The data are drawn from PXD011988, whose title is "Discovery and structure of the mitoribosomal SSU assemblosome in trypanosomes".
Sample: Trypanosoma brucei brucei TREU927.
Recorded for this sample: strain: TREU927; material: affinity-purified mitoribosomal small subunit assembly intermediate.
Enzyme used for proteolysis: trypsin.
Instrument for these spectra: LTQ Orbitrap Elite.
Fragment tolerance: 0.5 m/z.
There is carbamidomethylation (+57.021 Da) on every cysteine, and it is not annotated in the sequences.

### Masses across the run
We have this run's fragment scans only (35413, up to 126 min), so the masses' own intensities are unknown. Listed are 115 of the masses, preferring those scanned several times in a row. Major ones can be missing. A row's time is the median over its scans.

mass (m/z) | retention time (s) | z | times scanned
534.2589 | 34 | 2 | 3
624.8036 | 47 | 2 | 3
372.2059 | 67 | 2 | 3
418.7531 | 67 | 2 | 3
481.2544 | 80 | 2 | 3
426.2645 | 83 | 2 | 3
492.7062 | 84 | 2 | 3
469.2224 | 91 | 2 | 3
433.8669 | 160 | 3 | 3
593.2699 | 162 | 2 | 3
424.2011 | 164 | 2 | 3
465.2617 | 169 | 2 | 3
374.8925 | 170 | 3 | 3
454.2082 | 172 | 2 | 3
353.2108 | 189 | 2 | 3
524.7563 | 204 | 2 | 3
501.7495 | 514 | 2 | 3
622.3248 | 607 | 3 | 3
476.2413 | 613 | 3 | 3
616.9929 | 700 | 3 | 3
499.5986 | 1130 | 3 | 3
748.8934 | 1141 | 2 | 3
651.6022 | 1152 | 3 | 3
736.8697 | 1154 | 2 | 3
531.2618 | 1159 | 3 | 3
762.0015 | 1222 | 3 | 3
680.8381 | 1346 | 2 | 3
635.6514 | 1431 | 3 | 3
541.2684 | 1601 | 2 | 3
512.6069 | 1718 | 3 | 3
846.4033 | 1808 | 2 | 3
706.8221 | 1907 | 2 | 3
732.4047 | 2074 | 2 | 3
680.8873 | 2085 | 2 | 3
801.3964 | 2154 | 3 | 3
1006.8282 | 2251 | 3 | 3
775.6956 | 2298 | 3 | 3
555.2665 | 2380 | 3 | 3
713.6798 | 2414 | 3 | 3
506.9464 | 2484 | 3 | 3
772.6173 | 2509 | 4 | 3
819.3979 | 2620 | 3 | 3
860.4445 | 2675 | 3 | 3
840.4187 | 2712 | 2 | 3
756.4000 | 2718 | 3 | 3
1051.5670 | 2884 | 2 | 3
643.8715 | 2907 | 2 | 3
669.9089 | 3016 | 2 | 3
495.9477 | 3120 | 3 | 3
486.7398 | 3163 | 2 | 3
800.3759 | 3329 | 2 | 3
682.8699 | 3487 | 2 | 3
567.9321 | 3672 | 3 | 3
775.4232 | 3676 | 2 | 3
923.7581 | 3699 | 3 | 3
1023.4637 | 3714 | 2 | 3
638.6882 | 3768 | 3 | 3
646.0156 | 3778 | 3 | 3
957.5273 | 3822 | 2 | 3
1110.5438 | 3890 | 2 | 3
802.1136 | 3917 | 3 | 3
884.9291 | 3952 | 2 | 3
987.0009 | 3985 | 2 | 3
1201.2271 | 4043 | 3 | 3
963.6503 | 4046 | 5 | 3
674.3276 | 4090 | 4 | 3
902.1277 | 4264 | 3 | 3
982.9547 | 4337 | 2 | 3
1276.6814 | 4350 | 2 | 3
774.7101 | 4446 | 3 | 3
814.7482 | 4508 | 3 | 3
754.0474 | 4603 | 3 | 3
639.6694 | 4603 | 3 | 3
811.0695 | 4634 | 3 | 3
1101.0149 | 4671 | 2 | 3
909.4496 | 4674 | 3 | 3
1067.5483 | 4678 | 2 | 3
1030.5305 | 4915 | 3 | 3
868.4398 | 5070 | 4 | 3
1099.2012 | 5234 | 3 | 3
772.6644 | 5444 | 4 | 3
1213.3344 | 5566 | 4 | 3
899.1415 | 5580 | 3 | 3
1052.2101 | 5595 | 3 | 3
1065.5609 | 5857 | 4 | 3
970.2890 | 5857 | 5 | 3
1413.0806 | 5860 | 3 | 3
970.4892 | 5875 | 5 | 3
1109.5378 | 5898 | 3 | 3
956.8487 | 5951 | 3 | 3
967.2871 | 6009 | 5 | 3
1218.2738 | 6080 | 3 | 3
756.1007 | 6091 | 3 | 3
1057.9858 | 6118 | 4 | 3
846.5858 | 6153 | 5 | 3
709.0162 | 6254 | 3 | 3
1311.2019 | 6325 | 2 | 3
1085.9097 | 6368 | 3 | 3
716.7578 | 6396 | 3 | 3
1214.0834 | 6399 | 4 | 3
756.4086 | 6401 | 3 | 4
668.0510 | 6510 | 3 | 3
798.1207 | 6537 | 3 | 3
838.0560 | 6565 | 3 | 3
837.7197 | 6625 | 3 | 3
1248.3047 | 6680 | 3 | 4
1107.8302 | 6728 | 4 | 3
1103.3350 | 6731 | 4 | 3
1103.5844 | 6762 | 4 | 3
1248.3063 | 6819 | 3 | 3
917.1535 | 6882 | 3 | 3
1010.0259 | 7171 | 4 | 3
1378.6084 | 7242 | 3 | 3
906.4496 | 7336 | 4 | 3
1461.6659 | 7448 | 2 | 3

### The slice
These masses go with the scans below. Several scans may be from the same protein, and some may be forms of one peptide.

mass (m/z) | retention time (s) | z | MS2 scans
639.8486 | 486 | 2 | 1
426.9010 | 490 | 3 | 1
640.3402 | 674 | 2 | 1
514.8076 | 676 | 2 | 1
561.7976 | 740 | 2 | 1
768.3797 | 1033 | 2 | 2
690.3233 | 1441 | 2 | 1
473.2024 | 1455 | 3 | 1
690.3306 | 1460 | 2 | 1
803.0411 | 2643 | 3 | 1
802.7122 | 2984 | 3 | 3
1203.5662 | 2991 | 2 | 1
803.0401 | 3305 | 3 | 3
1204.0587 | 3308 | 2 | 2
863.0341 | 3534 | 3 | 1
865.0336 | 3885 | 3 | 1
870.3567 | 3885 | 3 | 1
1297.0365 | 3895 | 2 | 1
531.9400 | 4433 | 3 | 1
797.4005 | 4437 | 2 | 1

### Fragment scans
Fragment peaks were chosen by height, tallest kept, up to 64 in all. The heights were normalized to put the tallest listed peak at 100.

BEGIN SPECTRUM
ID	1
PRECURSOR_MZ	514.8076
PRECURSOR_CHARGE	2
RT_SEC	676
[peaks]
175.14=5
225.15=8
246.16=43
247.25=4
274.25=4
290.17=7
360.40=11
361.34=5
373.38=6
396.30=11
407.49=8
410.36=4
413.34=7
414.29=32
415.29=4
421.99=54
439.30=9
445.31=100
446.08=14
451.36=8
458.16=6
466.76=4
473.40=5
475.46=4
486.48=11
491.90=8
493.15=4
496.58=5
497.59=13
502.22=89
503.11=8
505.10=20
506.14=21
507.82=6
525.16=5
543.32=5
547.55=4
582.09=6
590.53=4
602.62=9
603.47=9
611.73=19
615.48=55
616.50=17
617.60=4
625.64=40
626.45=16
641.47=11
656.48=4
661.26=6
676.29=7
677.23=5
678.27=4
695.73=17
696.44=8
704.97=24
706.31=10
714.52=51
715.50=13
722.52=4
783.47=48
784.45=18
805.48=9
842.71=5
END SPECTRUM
Possible sequences:
1. GEKVELVVR (99%)
Fragment annotation: {"y1": 175.14, "y2": 274.25, "y3": 373.38, "b4-H2O": 396.30, "b4": 414.29, "b4 13C": 415.29, "y7++": 421.99, "y4": 486.48, "prec-H2O++": 506.14, "b5": 543.32, "y5": 615.48, "y5 13C": 616.50, "b6": 656.48, "y6-H2O": 696.44, "y6": 714.52, "y6 13C": 715.50, "y7": 842.71}

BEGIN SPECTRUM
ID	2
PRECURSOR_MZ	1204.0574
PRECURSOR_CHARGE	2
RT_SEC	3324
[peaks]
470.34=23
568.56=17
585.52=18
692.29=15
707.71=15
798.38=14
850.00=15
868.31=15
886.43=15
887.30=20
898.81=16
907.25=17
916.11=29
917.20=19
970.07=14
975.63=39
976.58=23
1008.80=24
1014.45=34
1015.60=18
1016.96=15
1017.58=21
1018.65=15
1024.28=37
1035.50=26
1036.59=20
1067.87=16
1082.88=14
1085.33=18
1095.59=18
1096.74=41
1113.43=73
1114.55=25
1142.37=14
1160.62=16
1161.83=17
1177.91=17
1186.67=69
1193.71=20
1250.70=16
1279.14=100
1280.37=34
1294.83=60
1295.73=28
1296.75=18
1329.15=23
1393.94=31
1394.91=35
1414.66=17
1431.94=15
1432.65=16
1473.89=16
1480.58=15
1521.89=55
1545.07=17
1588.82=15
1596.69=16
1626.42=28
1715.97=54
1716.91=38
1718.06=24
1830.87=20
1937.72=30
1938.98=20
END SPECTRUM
Possible sequences:
1. SEGSTDN(deam)GHQVTSMYLNDLLPK (95%)
Fragment annotation: {"y4": 470.34, "y5": 585.52, "b7": 692.29, "b15++": 798.38, "b9-H2O": 868.31, "b9": 886.43, "y16++": 916.11, "y8": 975.63, "y8 13C": 976.58, "b10": 1014.45, "b10 13C": 1015.60, "y18++": 1024.28, "y19++": 1067.87, "b11-H2O": 1095.59, "b11": 1113.43, "b11 13C": 1114.55, "y21++": 1160.62, "y10": 1193.71, "y11": 1294.83, "y11 13C": 1295.73, "y12": 1393.94, "b14-H2O": 1414.66, "b14": 1432.65, "y13": 1521.89, "y15": 1715.97, "y15 13C": 1716.91, "y16": 1830.87, "b18": 1937.72}

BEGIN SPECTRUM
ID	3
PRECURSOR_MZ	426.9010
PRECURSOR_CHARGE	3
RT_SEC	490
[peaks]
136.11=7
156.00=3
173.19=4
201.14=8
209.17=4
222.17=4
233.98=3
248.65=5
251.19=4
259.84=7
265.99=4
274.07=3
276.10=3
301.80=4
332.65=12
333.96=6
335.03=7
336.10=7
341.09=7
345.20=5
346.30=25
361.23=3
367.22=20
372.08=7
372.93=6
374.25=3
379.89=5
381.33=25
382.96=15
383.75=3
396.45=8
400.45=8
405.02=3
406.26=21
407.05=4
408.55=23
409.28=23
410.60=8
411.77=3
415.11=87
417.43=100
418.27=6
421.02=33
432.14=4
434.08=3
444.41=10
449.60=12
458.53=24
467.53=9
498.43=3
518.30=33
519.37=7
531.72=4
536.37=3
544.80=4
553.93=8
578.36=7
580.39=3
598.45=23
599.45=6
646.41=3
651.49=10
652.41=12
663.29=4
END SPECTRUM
Possible sequences:
1. RILNTYTAGNR (95%)
Fragment annotation: {"imm Y": 136.11, "y3": 346.30, "b6++": 381.33, "y4": 417.43, "y4 13C": 418.27, "prec-H2O+++": 421.02, "b8-H2O++": 458.53, "b8++": 467.53, "y5": 518.30, "y5 13C": 519.37, "b5": 598.45, "b5 13C": 599.45}

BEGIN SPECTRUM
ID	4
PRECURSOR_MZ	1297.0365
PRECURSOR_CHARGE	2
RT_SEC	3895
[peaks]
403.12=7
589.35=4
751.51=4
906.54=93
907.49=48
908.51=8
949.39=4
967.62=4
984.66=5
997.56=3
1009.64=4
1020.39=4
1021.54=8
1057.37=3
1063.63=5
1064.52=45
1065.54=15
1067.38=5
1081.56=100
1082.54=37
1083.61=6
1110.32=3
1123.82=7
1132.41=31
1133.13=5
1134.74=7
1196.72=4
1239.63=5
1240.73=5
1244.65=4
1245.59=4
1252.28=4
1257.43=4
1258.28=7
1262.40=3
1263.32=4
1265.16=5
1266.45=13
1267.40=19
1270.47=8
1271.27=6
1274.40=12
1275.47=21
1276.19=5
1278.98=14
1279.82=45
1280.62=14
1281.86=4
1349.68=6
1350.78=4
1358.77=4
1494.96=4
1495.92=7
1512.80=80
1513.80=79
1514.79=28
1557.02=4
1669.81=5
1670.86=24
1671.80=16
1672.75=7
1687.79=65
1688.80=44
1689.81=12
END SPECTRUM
Possible sequences:
1. NSEMTQGPVDYSQLDMWGEMPR with a sodium ion in place of a proton (+21.982 Da) (unlocalised) (40%)
Fragment annotation: {"y5": 589.35, "y7": 906.54, "y7 13C": 907.49, "b9-NH3": 949.39, "y8": 1021.54, "b10-H2O": 1063.63, "b10-NH3": 1064.52, "b10-NH3 13C": 1065.54, "b10": 1081.56, "b10 13C": 1082.54, "y9": 1134.74, "y20++": 1196.72, "y11": 1349.68, "y11 13C": 1350.78, "y12": 1512.80, "y12 13C": 1513.80, "b15-H2O": 1669.81, "b15-NH3": 1670.86, "b15-NH3 13C": 1671.80, "b15": 1687.79, "b15 13C": 1688.80}

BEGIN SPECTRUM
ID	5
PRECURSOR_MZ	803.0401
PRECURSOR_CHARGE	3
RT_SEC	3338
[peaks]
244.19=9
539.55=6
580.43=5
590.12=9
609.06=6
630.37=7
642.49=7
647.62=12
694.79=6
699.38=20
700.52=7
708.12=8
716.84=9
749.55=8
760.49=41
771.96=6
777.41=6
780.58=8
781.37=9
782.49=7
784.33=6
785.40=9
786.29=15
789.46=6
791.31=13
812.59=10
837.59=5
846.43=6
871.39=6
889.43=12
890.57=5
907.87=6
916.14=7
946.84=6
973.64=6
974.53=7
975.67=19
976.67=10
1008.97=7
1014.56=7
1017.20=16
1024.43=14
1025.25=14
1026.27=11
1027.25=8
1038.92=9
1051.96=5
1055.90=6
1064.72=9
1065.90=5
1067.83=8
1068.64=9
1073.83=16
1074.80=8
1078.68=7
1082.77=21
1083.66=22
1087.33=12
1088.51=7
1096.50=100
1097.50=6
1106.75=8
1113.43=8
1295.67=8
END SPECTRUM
Same neutral mass as scan 2, in a different charge state and at about the same time. The peaks in common include that scan's b10, b11, y8, y16++, y18++ and y19++.
Possible sequences:
1. SEGSTDN(deam)GHQVTSMYLNDLLPK (85%)
2. SEGSTDNGHQ(deam)VTSMYLNDLLPK (5%)
The fragments leave the site open.
Fragment annotation for the first candidate: {"y2": 244.19, "b13-H2O++": 642.49, "y6": 699.38, "y6 13C": 700.52, "b14++": 716.84, "b8": 749.55, "b15-H2O++": 789.46, "y7": 812.59, "y16++": 916.14, "y17++": 973.64, "y8": 975.67, "y8 13C": 976.67, "b10": 1014.56, "b19-H2O++": 1017.20, "y18++": 1024.43, "y19++": 1067.83, "b20++": 1082.77, "y20++": 1096.50, "y9": 1106.75, "b11": 1113.43}

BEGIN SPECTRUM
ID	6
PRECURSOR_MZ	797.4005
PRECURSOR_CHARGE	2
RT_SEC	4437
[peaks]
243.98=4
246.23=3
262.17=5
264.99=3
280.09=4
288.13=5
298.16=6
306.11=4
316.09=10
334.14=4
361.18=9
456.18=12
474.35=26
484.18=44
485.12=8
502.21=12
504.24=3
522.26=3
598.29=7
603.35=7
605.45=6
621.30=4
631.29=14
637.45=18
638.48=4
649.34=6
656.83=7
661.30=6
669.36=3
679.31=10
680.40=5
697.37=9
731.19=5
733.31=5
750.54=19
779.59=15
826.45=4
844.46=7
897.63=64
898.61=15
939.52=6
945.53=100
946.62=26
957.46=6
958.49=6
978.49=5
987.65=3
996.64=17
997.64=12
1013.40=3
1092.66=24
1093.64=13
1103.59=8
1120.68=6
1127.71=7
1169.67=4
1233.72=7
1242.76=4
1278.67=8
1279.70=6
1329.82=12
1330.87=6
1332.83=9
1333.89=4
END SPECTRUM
Possible sequences:
1. YTSDMVFLYLVSR (99%)
Fragment annotation: {"y2": 262.17, "b3-H2O": 334.14, "y3": 361.18, "y4": 474.35, "b5": 598.29, "y5": 637.45, "y5 13C": 638.48, "a6": 669.36, "b6-H2O": 679.31, "b6-H2O 13C": 680.40, "b6": 697.37, "y6": 750.54, "b7-H2O": 826.45, "b7": 844.46, "y7": 897.63, "y7 13C": 898.61, "b8-H2O": 939.52, "b8": 957.46, "y8": 996.64, "y8 13C": 997.64, "a9": 1092.66, "b9-NH3": 1103.59, "b9": 1120.68, "y9": 1127.71, "b10": 1233.72, "y10": 1242.76, "y11": 1329.82, "y11 13C": 1330.87, "b11": 1332.83, "b11 13C": 1333.89}

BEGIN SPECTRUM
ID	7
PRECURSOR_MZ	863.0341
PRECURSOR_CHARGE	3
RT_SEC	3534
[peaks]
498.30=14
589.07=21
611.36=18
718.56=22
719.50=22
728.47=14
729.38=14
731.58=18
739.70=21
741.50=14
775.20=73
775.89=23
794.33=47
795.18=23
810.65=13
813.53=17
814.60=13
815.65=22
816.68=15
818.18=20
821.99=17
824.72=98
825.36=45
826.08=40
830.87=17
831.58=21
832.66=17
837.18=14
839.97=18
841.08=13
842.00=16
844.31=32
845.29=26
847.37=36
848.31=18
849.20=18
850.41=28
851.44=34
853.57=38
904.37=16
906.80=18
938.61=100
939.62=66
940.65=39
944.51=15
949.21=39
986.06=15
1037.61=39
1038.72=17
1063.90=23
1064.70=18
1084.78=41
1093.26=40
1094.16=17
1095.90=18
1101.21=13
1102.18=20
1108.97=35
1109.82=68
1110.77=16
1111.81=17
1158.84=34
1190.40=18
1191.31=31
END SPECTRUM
Possible sequences:
1. NSEMTQGPVDYSQLDM(ox)WGEMPR (90%)
Fragment annotation: {"y5": 589.07, "y6": 775.20, "b14++": 775.89, "y7-H2O": 904.37, "b16++": 906.80, "b9": 944.51, "y16++": 949.21, "y8": 1037.61, "y8 13C": 1038.72, "b19++": 1093.26, "b20++": 1158.84}

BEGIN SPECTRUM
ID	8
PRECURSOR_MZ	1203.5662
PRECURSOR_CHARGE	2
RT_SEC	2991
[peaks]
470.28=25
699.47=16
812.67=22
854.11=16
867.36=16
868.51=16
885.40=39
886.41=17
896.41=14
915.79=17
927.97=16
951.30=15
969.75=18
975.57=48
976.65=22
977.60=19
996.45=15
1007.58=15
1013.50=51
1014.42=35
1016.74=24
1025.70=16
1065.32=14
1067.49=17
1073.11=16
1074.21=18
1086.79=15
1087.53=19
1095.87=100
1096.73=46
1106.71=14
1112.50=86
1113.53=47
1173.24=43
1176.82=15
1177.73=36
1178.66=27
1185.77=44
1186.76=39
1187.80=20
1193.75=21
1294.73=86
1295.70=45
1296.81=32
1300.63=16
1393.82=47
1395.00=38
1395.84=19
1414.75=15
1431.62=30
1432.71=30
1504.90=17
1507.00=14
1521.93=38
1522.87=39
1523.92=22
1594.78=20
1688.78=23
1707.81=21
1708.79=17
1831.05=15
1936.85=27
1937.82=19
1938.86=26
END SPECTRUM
Relative to scan 5, the neutral mass is about 0.98 Da lighter. The peaks in common include scan 5's y6, y7, y8, y9 and y16++.
Possible sequences:
1. SEGSTDNGHQVTSMYLNDLLPK (99%)
Fragment annotation: {"y4": 470.28, "y6": 699.47, "y7": 812.67, "b9-H2O": 867.36, "b9": 885.40, "b9 13C": 886.41, "y16++": 915.79, "y8": 975.57, "y8 13C": 976.65, "b10-NH3": 996.45, "b10": 1013.50, "b10 13C": 1014.42, "b19++": 1025.70, "y20-H2O++": 1086.79, "y20++": 1095.87, "y9": 1106.71, "b11": 1112.50, "b11 13C": 1113.53, "y10": 1193.75, "y11": 1294.73, "y11 13C": 1295.70, "b13": 1300.63, "y12": 1393.82, "y12 13C": 1395.00, "b14": 1431.62, "b14 13C": 1432.71, "y13-NH3": 1504.90, "y13": 1521.93, "y13 13C": 1522.87, "b15": 1594.78, "b16": 1707.81, "b16 13C": 1708.79, "b18": 1936.85, "b18 13C": 1937.82}

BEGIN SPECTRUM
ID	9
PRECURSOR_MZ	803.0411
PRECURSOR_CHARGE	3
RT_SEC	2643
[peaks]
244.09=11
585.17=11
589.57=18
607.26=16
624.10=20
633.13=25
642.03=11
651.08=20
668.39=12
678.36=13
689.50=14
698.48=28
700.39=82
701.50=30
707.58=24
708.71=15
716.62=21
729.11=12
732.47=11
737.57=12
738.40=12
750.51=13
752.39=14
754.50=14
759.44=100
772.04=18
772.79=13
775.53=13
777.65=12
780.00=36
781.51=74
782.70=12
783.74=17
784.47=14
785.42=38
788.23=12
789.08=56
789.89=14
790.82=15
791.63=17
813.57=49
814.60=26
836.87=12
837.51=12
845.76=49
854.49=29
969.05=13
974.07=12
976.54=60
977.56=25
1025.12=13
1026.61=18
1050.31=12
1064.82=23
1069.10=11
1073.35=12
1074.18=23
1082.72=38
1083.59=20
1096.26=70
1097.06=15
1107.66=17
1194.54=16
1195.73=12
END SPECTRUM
Same precursor as scan 5, but 12 min earlier. A modification may sit on another residue here, which would move the fragments between the two sites. Recurring here: that scan's b14++, b20++, y2 and y20++.
Possible sequences:
1. SEGSTDNGHQVTSMYLN(deam)DLLPK (85%)
Fragment annotation: {"y2": 244.09, "y5": 585.17, "b12++": 607.26, "b13++": 651.08, "y6": 700.39, "y6 13C": 701.50, "b14++": 716.62, "b15-H2O++": 789.08, "y7": 813.57, "y7 13C": 814.60, "b16++": 854.49, "y8": 976.54, "y8 13C": 977.56, "b20++": 1082.72, "y20++": 1096.26, "y9": 1107.66, "y10": 1194.54, "y10 13C": 1195.73}

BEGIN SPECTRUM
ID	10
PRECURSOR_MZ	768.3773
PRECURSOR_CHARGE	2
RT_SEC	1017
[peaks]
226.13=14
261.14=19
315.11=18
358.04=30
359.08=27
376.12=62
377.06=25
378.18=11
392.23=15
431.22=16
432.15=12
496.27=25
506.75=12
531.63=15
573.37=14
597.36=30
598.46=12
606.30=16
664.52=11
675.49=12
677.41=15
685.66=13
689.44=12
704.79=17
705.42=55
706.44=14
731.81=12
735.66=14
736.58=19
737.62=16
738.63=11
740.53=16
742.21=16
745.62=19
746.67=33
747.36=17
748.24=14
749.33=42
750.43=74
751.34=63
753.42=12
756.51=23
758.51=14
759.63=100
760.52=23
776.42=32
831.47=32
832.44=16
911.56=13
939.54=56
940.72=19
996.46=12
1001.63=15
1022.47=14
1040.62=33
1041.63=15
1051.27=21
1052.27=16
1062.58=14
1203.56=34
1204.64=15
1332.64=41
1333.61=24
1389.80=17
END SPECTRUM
Possible sequences:
1. RNTYAVAYTYEGK (99%)
Fragment annotation: {"y4": 496.27, "y5": 597.36, "y5 13C": 598.46, "b5": 606.30, "a6": 677.41, "b6": 705.42, "b6 13C": 706.44, "b7-H2O": 758.51, "prec-H2O++": 759.63, "b7": 776.42, "y7": 831.47, "y7 13C": 832.44, "a8": 911.56, "b8": 939.54, "b8 13C": 940.72, "y9": 1001.63, "b9-H2O": 1022.47, "b9": 1040.62, "b9 13C": 1041.63, "b10": 1203.56, "b10 13C": 1204.64, "b11": 1332.64, "b11 13C": 1333.61, "b12": 1389.80}

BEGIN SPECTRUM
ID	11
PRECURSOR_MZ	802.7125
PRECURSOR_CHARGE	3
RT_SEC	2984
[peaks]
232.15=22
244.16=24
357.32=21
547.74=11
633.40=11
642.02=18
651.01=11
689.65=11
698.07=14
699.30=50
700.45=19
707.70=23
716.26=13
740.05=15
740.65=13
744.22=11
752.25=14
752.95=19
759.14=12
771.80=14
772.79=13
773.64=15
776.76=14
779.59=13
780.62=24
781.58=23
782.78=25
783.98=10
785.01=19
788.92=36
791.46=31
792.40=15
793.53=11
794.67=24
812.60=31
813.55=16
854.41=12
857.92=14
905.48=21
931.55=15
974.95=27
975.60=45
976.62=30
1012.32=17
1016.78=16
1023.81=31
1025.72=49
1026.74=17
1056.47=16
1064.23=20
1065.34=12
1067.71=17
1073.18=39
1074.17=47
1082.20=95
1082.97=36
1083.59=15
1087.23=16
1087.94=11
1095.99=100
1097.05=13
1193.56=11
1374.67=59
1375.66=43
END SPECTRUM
Same neutral mass as scan 8, at another charge and at about the same time. The peaks in common include that scan's b19++, y6, y7, y8, y10 and y20++.
Possible sequences:
1. SEGSTDNGHQVTSMYLNDLLPK (90%)
Fragment annotation: {"y2": 244.16, "y3": 357.32, "b11-H2O++ or y14-H2O+++": 547.74, "b13-H2O++": 642.02, "b13++": 651.01, "y6": 699.30, "y6 13C": 700.45, "b14++": 716.26, "b15-H2O++": 788.92, "y7": 812.60, "y7 13C": 813.55, "b16++": 854.41, "y8": 975.60, "y8 13C": 976.62, "y18++": 1023.81, "b19++": 1025.72, "b20-H2O++": 1073.18, "b20++": 1082.20, "y20++": 1095.99, "y10": 1193.56}

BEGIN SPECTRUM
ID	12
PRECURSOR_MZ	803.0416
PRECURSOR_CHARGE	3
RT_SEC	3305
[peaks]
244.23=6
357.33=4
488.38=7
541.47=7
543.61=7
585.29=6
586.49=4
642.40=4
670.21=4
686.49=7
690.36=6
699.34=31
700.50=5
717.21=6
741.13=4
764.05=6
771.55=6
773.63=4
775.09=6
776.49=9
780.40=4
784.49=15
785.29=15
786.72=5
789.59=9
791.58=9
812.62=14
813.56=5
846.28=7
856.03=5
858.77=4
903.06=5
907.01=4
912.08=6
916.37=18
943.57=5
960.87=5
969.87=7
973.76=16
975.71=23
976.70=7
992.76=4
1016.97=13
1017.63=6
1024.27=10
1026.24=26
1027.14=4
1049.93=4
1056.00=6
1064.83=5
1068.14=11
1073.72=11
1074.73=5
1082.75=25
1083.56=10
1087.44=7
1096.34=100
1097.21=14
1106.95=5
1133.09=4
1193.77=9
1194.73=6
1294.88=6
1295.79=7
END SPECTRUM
Same precursor as scan 9, but 11 min later. A modification may sit on another residue here, which would move the fragments between the two sites. Shared peaks include scan 9's b20++, y2 and y20++.
Possible sequences:
1. SEGSTDN(deam)GHQVTSMYLNDLLPK (80%)
2. SEGSTDNGHQ(deam)VTSMYLNDLLPK (5%)
The fragments leave the site open.
Fragment annotation for the first candidate: {"y2": 244.23, "y3": 357.33, "y6": 699.34, "y6 13C": 700.50, "b15-H2O++": 789.59, "y7": 812.62, "y7 13C": 813.56, "y15++": 858.77, "b17++": 912.08, "y16++": 916.37, "y17++": 973.76, "y8": 975.71, "y8 13C": 976.70, "b19-H2O++": 1016.97, "y18++": 1024.27, "b19++": 1026.24, "b20-H2O++": 1073.72, "b20++": 1082.75, "y20++": 1096.34, "y10": 1193.77, "y10 13C": 1194.73, "y11": 1294.88}

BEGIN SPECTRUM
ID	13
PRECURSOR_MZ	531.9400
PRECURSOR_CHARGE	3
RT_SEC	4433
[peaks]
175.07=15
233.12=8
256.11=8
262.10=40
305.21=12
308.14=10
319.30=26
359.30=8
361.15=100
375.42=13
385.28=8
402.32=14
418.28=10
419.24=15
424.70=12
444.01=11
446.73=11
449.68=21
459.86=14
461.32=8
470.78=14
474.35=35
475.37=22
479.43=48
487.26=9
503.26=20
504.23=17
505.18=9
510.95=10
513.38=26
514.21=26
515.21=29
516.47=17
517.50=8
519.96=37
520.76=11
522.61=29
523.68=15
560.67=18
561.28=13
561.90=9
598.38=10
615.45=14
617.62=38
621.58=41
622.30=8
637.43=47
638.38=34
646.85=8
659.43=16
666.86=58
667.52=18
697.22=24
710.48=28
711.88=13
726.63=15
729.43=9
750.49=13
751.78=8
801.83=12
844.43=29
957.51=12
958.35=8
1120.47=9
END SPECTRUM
Same neutral mass as scan 6, in a different charge state and at about the same time. The peaks in common include that scan's b7, b8, b9, y2, y3, y4, y5 and y6.
Possible sequences:
1. YTSDMVFLYLVSR (90%)
Fragment annotation: {"y1": 175.07, "y2": 262.10, "y5++": 319.30, "y3": 361.15, "y7++": 449.68, "y4": 474.35, "b8++": 479.43, "b9++": 560.67, "b5": 598.38, "b10++": 617.62, "y10++": 621.58, "y5": 637.43, "b11++": 666.86, "b6": 697.22, "b12++": 710.48, "y6": 750.49, "b7": 844.43, "b8": 957.51, "b8 13C": 958.35, "b9": 1120.47}

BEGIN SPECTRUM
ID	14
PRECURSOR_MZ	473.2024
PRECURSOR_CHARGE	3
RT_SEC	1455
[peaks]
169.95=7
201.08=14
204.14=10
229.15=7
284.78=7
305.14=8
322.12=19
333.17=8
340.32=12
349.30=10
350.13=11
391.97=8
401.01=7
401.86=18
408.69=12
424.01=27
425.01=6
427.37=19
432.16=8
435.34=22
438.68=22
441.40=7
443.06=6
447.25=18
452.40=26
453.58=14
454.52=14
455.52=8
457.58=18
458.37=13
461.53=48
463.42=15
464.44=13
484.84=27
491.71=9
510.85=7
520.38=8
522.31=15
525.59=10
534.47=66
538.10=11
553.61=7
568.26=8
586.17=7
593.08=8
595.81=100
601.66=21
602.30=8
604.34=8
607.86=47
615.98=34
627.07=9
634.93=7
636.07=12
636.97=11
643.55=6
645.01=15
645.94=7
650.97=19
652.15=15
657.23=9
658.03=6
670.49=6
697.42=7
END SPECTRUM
Possible sequences:
1. NTYAVAYTYEGK + a calcium ion in place of two protons (+37.947 Da) (site open) (90%)
Fragment annotation: {"y2": 204.14, "b4-H2O": 432.16, "y7++": 435.34, "y8++": 484.84, "y9++": 520.38, "y4": 534.47, "y10++": 601.66, "b10++": 607.86}

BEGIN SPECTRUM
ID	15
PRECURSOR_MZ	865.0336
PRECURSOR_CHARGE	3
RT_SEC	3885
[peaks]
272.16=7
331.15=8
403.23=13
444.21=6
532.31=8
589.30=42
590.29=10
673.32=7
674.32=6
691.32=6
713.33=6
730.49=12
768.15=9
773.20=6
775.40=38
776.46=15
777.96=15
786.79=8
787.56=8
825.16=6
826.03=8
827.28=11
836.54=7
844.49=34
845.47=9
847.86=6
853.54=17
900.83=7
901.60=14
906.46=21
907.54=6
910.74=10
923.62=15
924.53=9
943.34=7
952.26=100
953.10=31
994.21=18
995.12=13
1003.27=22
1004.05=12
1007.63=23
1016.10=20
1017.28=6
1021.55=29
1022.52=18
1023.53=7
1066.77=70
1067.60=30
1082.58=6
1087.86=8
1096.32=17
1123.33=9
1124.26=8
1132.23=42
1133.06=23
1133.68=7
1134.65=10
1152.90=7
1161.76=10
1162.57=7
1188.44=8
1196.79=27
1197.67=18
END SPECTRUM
Compared with scan 7, the neutral mass is about 6.00 Da heavier. Shared peaks include scan 7's y5 and y6. Moved by the same mass, divided by the ion's charge: scan 7's b19++ to 1096.32, b20++ to 1161.76, y16++ to 952.26.
Possible sequences:
1. NSEMTQGPVDYSQLDMWGEMPR + a sodium ion in place of a proton (+21.982 Da) (site open) (90%)
Fragment annotation: {"y2": 272.16, "b3": 331.15, "y3": 403.23, "b4-H2O": 444.21, "y4": 532.31, "y5": 589.30, "y5 13C": 590.29, "b6-H2O": 673.32, "b6": 691.32, "b13++": 730.49, "y6": 775.40, "y6 13C": 776.46, "b14-H2O++": 777.96, "b14++": 786.79, "b8-H2O": 827.28, "b15++": 844.49, "y7": 906.46, "y7 13C": 907.54, "y15++": 923.62, "y16++": 952.26, "b17-H2O++": 994.21, "b17++": 1003.27, "y17++": 1016.10, "y8": 1021.55, "y8 13C": 1022.52, "y18++": 1066.77, "b19++": 1096.32, "y19++": 1132.23, "y9": 1134.65, "b20++": 1161.76, "y20++": 1196.79}

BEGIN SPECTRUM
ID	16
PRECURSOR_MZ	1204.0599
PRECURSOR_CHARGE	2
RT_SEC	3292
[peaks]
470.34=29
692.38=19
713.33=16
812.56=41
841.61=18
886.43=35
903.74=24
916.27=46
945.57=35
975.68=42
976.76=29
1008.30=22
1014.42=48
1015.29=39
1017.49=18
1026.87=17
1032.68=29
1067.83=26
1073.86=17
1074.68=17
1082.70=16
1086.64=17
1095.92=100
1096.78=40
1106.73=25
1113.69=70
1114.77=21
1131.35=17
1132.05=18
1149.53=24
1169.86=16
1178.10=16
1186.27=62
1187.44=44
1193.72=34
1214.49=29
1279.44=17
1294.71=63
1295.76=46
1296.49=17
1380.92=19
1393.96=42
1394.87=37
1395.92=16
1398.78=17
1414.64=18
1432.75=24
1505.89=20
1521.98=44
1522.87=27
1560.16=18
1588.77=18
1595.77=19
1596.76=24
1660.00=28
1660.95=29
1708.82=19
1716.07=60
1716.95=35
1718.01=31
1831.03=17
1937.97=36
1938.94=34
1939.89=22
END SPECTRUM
The same precursor as scan 2. Shared peaks include that scan's y10, y11, y12, y13, y15, y16, y16++ and y19++.
Possible sequences:
1. SEGSTDN(deam)GHQVTSMYLNDLLPK (85%)
2. SEGSTDNGHQ(deam)VTSMYLNDLLPK (5%)
The fragments leave the site open.
Fragment annotation for the first candidate: {"y4": 470.34, "b7": 692.38, "y7": 812.56, "b9": 886.43, "y16++": 916.27, "y8": 975.68, "y8 13C": 976.76, "b10": 1014.42, "y19++": 1067.83, "b20++": 1082.70, "y9": 1106.73, "b11": 1113.69, "b11 13C": 1114.77, "b21++": 1131.35, "y10": 1193.72, "b12": 1214.49, "y11": 1294.71, "y11 13C": 1295.76, "y12": 1393.96, "y12 13C": 1394.87, "b14-H2O": 1414.64, "b14": 1432.75, "y13": 1521.98, "y13 13C": 1522.87, "b15": 1595.77, "b16": 1708.82, "y15": 1716.07, "y15 13C": 1716.95, "y16": 1831.03, "b18": 1937.97, "b18 13C": 1938.94}

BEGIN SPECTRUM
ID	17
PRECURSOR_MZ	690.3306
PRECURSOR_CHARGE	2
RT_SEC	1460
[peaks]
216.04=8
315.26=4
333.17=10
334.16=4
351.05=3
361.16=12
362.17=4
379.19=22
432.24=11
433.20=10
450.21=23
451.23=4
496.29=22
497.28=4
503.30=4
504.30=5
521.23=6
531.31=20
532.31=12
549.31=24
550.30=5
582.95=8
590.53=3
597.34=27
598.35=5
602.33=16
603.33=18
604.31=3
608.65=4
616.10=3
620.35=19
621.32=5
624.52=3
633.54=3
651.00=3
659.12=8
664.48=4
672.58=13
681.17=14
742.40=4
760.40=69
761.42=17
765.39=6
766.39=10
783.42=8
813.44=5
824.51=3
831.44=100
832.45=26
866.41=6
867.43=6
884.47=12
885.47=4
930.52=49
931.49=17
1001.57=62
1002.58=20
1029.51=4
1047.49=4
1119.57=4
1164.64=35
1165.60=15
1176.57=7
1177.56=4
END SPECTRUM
Relative to scan 10, this peptide measures about 156.09 Da lighter. Recurring here: that scan's y4, y5, y7 and y9. Moved by the same mass: that scan's b5 to 450.21 (b4 here), b6 to 549.31 (b5 here), b7 to 620.35 (b6 here), b8 to 783.42 (b7 here), b9 to 884.47 (b8 here).
Possible sequences:
1. NTYAVAYTYEGK (99%)
Fragment annotation: {"b2": 216.04, "y3-H2O": 315.26, "y3": 333.17, "b3-H2O": 361.16, "b3": 379.19, "b4-H2O": 432.24, "b4": 450.21, "b4 13C": 451.23, "y4": 496.29, "y4 13C": 497.28, "a5": 521.23, "b5-H2O": 531.31, "b5": 549.31, "b5 13C": 550.30, "y10++": 582.95, "y5": 597.34, "y5 13C": 598.35, "b6-H2O": 602.33, "b6-NH3": 603.33, "b6-NH3 13C": 604.31, "b6": 620.35, "b6 13C": 621.32, "y11++": 633.54, "prec-H2O++": 681.17, "y6-H2O": 742.40, "y6": 760.40, "y6 13C": 761.42, "b7-H2O": 765.39, "b7-NH3": 766.39, "b7": 783.42, "y7-H2O": 813.44, "y7": 831.44, "y7 13C": 832.45, "b8-H2O": 866.41, "b8-NH3": 867.43, "b8": 884.47, "b8 13C": 885.47, "y8": 930.52, "y8 13C": 931.49, "y9": 1001.57, "y9 13C": 1002.58, "b9-H2O": 1029.51, "b9": 1047.49, "y10": 1164.64, "y10 13C": 1165.60, "b10": 1176.57, "b10 13C": 1177.56}

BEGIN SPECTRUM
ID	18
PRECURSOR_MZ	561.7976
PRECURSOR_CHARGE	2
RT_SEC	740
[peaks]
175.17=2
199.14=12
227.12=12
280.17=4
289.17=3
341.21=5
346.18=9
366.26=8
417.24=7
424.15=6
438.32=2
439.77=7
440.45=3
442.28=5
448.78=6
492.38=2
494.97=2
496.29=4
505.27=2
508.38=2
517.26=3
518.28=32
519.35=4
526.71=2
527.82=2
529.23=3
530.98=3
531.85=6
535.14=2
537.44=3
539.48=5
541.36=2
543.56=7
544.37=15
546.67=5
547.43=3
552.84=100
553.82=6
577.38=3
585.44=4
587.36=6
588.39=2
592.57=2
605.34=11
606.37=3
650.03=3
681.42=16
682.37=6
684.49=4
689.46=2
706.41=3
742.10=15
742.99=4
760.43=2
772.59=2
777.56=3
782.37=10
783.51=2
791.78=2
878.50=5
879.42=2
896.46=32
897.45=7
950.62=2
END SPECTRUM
Against scan 3, this peptide measures about 156.10 Da lighter. Shared peaks include scan 3's y3, y4 and y5. Moved by the same mass: that scan's b5 to 442.28 (b4 here).
Possible sequences:
1. ILNTYTAGNR (99%)
Fragment annotation: {"y1": 175.17, "a2": 199.14, "b2": 227.12, "y2": 289.17, "b3": 341.21, "y3": 346.18, "y4": 417.24, "b4": 442.28, "y9++": 505.27, "y5": 518.28, "y5 13C": 519.35, "prec-H2O++": 552.84, "a5": 577.38, "b5-H2O": 587.36, "b5": 605.34, "b5 13C": 606.37, "y6": 681.42, "y6 13C": 682.37, "b6": 706.41, "b7-NH3": 760.43, "b7": 777.56, "y7": 782.37, "y7 13C": 783.51, "y8-H2O": 878.50, "y8": 896.46, "y8 13C": 897.45}

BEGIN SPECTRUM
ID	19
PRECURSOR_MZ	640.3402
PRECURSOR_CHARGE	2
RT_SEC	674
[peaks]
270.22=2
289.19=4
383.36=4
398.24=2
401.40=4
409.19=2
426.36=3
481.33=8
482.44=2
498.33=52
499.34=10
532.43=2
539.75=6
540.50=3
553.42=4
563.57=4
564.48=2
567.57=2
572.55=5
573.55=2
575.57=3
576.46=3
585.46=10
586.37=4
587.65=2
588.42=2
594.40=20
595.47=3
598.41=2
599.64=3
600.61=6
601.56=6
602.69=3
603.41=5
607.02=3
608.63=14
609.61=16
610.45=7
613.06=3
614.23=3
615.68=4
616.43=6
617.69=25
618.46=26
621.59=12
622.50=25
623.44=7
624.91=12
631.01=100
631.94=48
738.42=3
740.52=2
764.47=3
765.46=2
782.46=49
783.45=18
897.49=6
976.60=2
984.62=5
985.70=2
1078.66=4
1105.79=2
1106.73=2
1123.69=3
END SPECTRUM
Compared with scan 18, this peptide measures about 157.09 Da heavier. Shared peaks include scan 18's y2 and y7. Shifted by that mass: scan 18's b3 to 498.33 (b4 here).
Possible sequences:
1. RILN(deam)TYTAGNR (98%)
Fragment annotation: {"b2": 270.22, "y2": 289.19, "b3": 383.36, "b4-NH3": 481.33, "b4-NH3 13C": 482.44, "b4": 498.33, "b4 13C": 499.34, "prec-H2O++": 631.01, "y7-H2O": 764.47, "y7": 782.46, "y7 13C": 783.45, "y8": 897.49, "y10": 1123.69}

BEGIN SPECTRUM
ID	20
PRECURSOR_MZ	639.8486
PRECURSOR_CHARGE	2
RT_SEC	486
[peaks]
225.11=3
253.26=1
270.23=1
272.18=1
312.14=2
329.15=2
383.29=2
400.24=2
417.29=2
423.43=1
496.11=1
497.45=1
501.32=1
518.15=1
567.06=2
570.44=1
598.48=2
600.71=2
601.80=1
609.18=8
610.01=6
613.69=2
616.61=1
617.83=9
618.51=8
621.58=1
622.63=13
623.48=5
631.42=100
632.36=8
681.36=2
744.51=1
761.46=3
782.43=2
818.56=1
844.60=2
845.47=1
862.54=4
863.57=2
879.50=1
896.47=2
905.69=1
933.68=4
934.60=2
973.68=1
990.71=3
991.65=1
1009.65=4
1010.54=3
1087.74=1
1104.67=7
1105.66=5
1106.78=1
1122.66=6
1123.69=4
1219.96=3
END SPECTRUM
Relative to scan 18, the neutral mass is about 156.10 Da heavier. Moved by the same mass: that scan's b2 to 383.29 (b3 here), b5 to 761.46 (b6 here), b6 to 862.54 (b7 here), b7 to 933.68 (b8 here).
Possible sequences:
1. RILNTYTAGNR (99%)
Fragment annotation: {"b3": 383.29, "b6": 761.46, "b7": 862.54, "b7 13C": 863.57, "b8": 933.68, "b8 13C": 934.60, "b9": 990.71, "y9": 1009.65, "y9 13C": 1010.54, "y10": 1122.66, "y10 13C": 1123.69}

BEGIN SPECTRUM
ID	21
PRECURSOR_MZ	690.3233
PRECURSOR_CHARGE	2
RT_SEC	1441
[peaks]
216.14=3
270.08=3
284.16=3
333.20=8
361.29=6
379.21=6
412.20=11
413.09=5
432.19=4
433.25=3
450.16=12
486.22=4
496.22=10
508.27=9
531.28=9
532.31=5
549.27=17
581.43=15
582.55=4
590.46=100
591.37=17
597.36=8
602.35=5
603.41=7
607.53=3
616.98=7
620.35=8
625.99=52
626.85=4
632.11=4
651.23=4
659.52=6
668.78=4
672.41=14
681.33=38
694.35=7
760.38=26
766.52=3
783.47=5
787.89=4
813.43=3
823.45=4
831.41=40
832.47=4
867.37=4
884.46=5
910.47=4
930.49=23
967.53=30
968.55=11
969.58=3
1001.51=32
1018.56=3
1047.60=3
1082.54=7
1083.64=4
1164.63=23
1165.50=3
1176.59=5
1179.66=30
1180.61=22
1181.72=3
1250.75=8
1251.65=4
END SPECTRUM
Same precursor as scan 17 and at about the same time. Recurring here: that scan's y3, y4, y5, y6, y7, y8, y9 and y10.
Possible sequences:
1. NTYAVAYTYEGK (90%)
Fragment annotation: {"b2": 216.14, "y3": 333.20, "b3-H2O": 361.29, "b3": 379.21, "b4-H2O": 432.19, "b4": 450.16, "y4": 496.22, "b5-H2O": 531.28, "b5": 549.27, "y5": 597.36, "b6-H2O": 602.35, "b6-NH3": 603.41, "b6": 620.35, "prec-H2O++": 681.33, "y6": 760.38, "b7": 783.47, "y7-H2O": 813.43, "y7": 831.41, "y7 13C": 832.47, "b8-NH3": 867.37, "b8": 884.46, "y8": 930.49, "y9": 1001.51, "b9": 1047.60, "y10": 1164.63, "y10 13C": 1165.50, "b10": 1176.59}

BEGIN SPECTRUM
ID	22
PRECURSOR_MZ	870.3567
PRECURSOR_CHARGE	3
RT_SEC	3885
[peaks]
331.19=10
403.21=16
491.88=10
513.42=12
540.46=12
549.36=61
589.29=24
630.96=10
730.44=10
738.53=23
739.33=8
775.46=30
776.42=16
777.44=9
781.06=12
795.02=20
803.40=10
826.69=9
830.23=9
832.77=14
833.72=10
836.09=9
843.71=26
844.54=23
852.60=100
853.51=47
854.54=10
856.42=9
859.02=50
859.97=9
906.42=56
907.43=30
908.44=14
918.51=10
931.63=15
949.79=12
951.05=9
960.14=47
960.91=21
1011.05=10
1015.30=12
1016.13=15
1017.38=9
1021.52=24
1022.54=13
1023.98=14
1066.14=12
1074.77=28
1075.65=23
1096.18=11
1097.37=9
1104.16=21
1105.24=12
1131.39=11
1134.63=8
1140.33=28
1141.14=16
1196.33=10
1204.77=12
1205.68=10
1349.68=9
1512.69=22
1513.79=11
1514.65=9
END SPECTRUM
Relative to scan 15, this peptide measures about 15.97 Da heavier. Shared peaks include scan 15's b3, y3, y5, y6, y7, y8 and y9. Moved by the same mass, divided by the ion's charge: scan 15's b13++ to 738.53, b14++ to 795.02, b15++ to 852.60, b17++ to 1011.05, b19++ to 1104.16.
Possible sequences:
1. NSEMTQGPVDYSQLDMWGEMPR with a potassium ion in place of a proton (+37.956 Da); the site is not settled (90%)
Fragment annotation: {"b3": 331.19, "y3": 403.21, "b10++": 549.36, "y5": 589.29, "b11++": 630.96, "b13++": 738.53, "y6": 775.46, "y6 13C": 776.42, "b14++": 795.02, "b15++": 852.60, "y7": 906.42, "y7 13C": 907.43, "y15++": 931.63, "y16-H2O++": 951.05, "y16++": 960.14, "b17++": 1011.05, "y8": 1021.52, "y8 13C": 1022.54, "y17++": 1023.98, "y18++": 1074.77, "b19++": 1104.16, "y9": 1134.63, "y19++": 1140.33, "y20++": 1204.77, "y11": 1349.68, "y12": 1512.69, "y12 13C": 1513.79}

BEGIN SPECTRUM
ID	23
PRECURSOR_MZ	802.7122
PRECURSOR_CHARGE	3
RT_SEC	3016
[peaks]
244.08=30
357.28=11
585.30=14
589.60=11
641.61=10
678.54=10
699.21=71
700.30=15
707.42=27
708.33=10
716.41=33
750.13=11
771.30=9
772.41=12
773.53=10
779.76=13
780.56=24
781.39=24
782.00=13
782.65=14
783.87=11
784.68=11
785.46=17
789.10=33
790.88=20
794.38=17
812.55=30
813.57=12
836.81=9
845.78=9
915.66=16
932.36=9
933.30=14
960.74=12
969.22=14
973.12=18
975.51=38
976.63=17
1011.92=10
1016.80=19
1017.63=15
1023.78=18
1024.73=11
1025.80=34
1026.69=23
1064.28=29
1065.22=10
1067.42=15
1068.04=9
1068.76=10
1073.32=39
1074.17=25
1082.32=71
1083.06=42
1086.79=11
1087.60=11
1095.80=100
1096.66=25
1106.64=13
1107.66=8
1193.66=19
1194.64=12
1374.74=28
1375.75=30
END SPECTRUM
Same precursor as scan 11. Shared peaks include scan 11's y2, y3, y6, y7, y8, y10, y18++ and y20++.
Possible sequences:
1. SEGSTDNGHQVTSMYLNDLLPK (99%)
Fragment annotation: {"y2": 244.08, "y3": 357.28, "y5": 585.30, "y6": 699.21, "y6 13C": 700.30, "b14-H2O++": 707.42, "b14++": 716.41, "y7-H2O": 794.38, "y7": 812.55, "y7 13C": 813.57, "y16++": 915.66, "b18++": 969.22, "y17++": 973.12, "y8": 975.51, "y8 13C": 976.63, "y18++": 1023.78, "b19++": 1025.80, "y19++": 1067.42, "b20-H2O++ or b20-NH3++": 1073.32, "b20++": 1082.32, "y20++": 1095.80, "y9": 1106.64, "y9 13C": 1107.66, "y10": 1193.66, "y10 13C": 1194.64}

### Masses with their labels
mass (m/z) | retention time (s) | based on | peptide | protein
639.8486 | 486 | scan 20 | RILNTYTAGNR | Uncharacterized protein (Q389T7)
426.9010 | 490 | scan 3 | RILNTYTAGNR | Uncharacterized protein (Q389T7)
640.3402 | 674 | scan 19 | RILN(deam)TYTAGNR | Uncharacterized protein (Q389T7)
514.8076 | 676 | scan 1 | GEKVELVVR | Uncharacterized protein (Q389T7)
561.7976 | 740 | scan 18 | ILNTYTAGNR | Uncharacterized protein (Q389T7)
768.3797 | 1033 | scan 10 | RNTYAVAYTYEGK | Uncharacterized protein (Q389T7)
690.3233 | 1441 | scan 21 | NTYAVAYTYEGK | Uncharacterized protein (Q389T7)
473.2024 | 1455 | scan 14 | NTYAVAYTYEGK, carrying a calcium ion in place of two protons (+37.947 Da) at an undetermined site | Uncharacterized protein (Q389T7)
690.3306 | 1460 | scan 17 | NTYAVAYTYEGK | Uncharacterized protein (Q389T7)
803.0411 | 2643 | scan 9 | SEGSTDNGHQVTSMYLN(deam)DLLPK | Uncharacterized protein (Q389T7)
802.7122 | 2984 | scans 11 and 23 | SEGSTDNGHQVTSMYLNDLLPK | Uncharacterized protein (Q389T7)
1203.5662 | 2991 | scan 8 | SEGSTDNGHQVTSMYLNDLLPK | Uncharacterized protein (Q389T7)
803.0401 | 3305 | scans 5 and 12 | SEGSTDN(deam)GHQVTSMYLNDLLPK (site uncertain) | Uncharacterized protein (Q389T7)
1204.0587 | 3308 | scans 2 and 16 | SEGSTDN(deam)GHQVTSMYLNDLLPK | Uncharacterized protein (Q389T7)
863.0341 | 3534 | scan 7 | NSEMTQGPVDYSQLDM(ox)WGEMPR | Uncharacterized protein (Q389T7)
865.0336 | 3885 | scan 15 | NSEMTQGPVDYSQLDMWGEMPR with a sodium ion in place of a proton (+21.982 Da) (unlocalised) | Uncharacterized protein (Q389T7)
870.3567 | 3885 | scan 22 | NSEMTQGPVDYSQLDMWGEMPR with a potassium ion in place of a proton (+37.956 Da) (unlocalised) | Uncharacterized protein (Q389T7)
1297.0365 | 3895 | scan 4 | NSEMTQGPVDYSQLDMWGEMPR, carrying a sodium ion in place of a proton (+21.982 Da) at an undetermined site (only a guess) | Uncharacterized protein (Q389T7), if the peptide is right
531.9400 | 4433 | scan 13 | YTSDMVFLYLVSR | Uncharacterized protein (Q389T7)
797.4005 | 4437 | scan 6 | YTSDMVFLYLVSR | Uncharacterized protein (Q389T7)

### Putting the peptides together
- Scans 1, 2, 3, 5, 6, 7, 8, 9, 10, 11, 12, 13, 14, 15, 16, 17, 18, 19, 20, 21, 22 and 23: 8 peptides of Uncharacterized protein (Tb10.406.0510, Q389T7). These scans cover residues 166-200, 202-225, 236-257 and 272-280 of its 326 residues. Scan 4 may belong here too.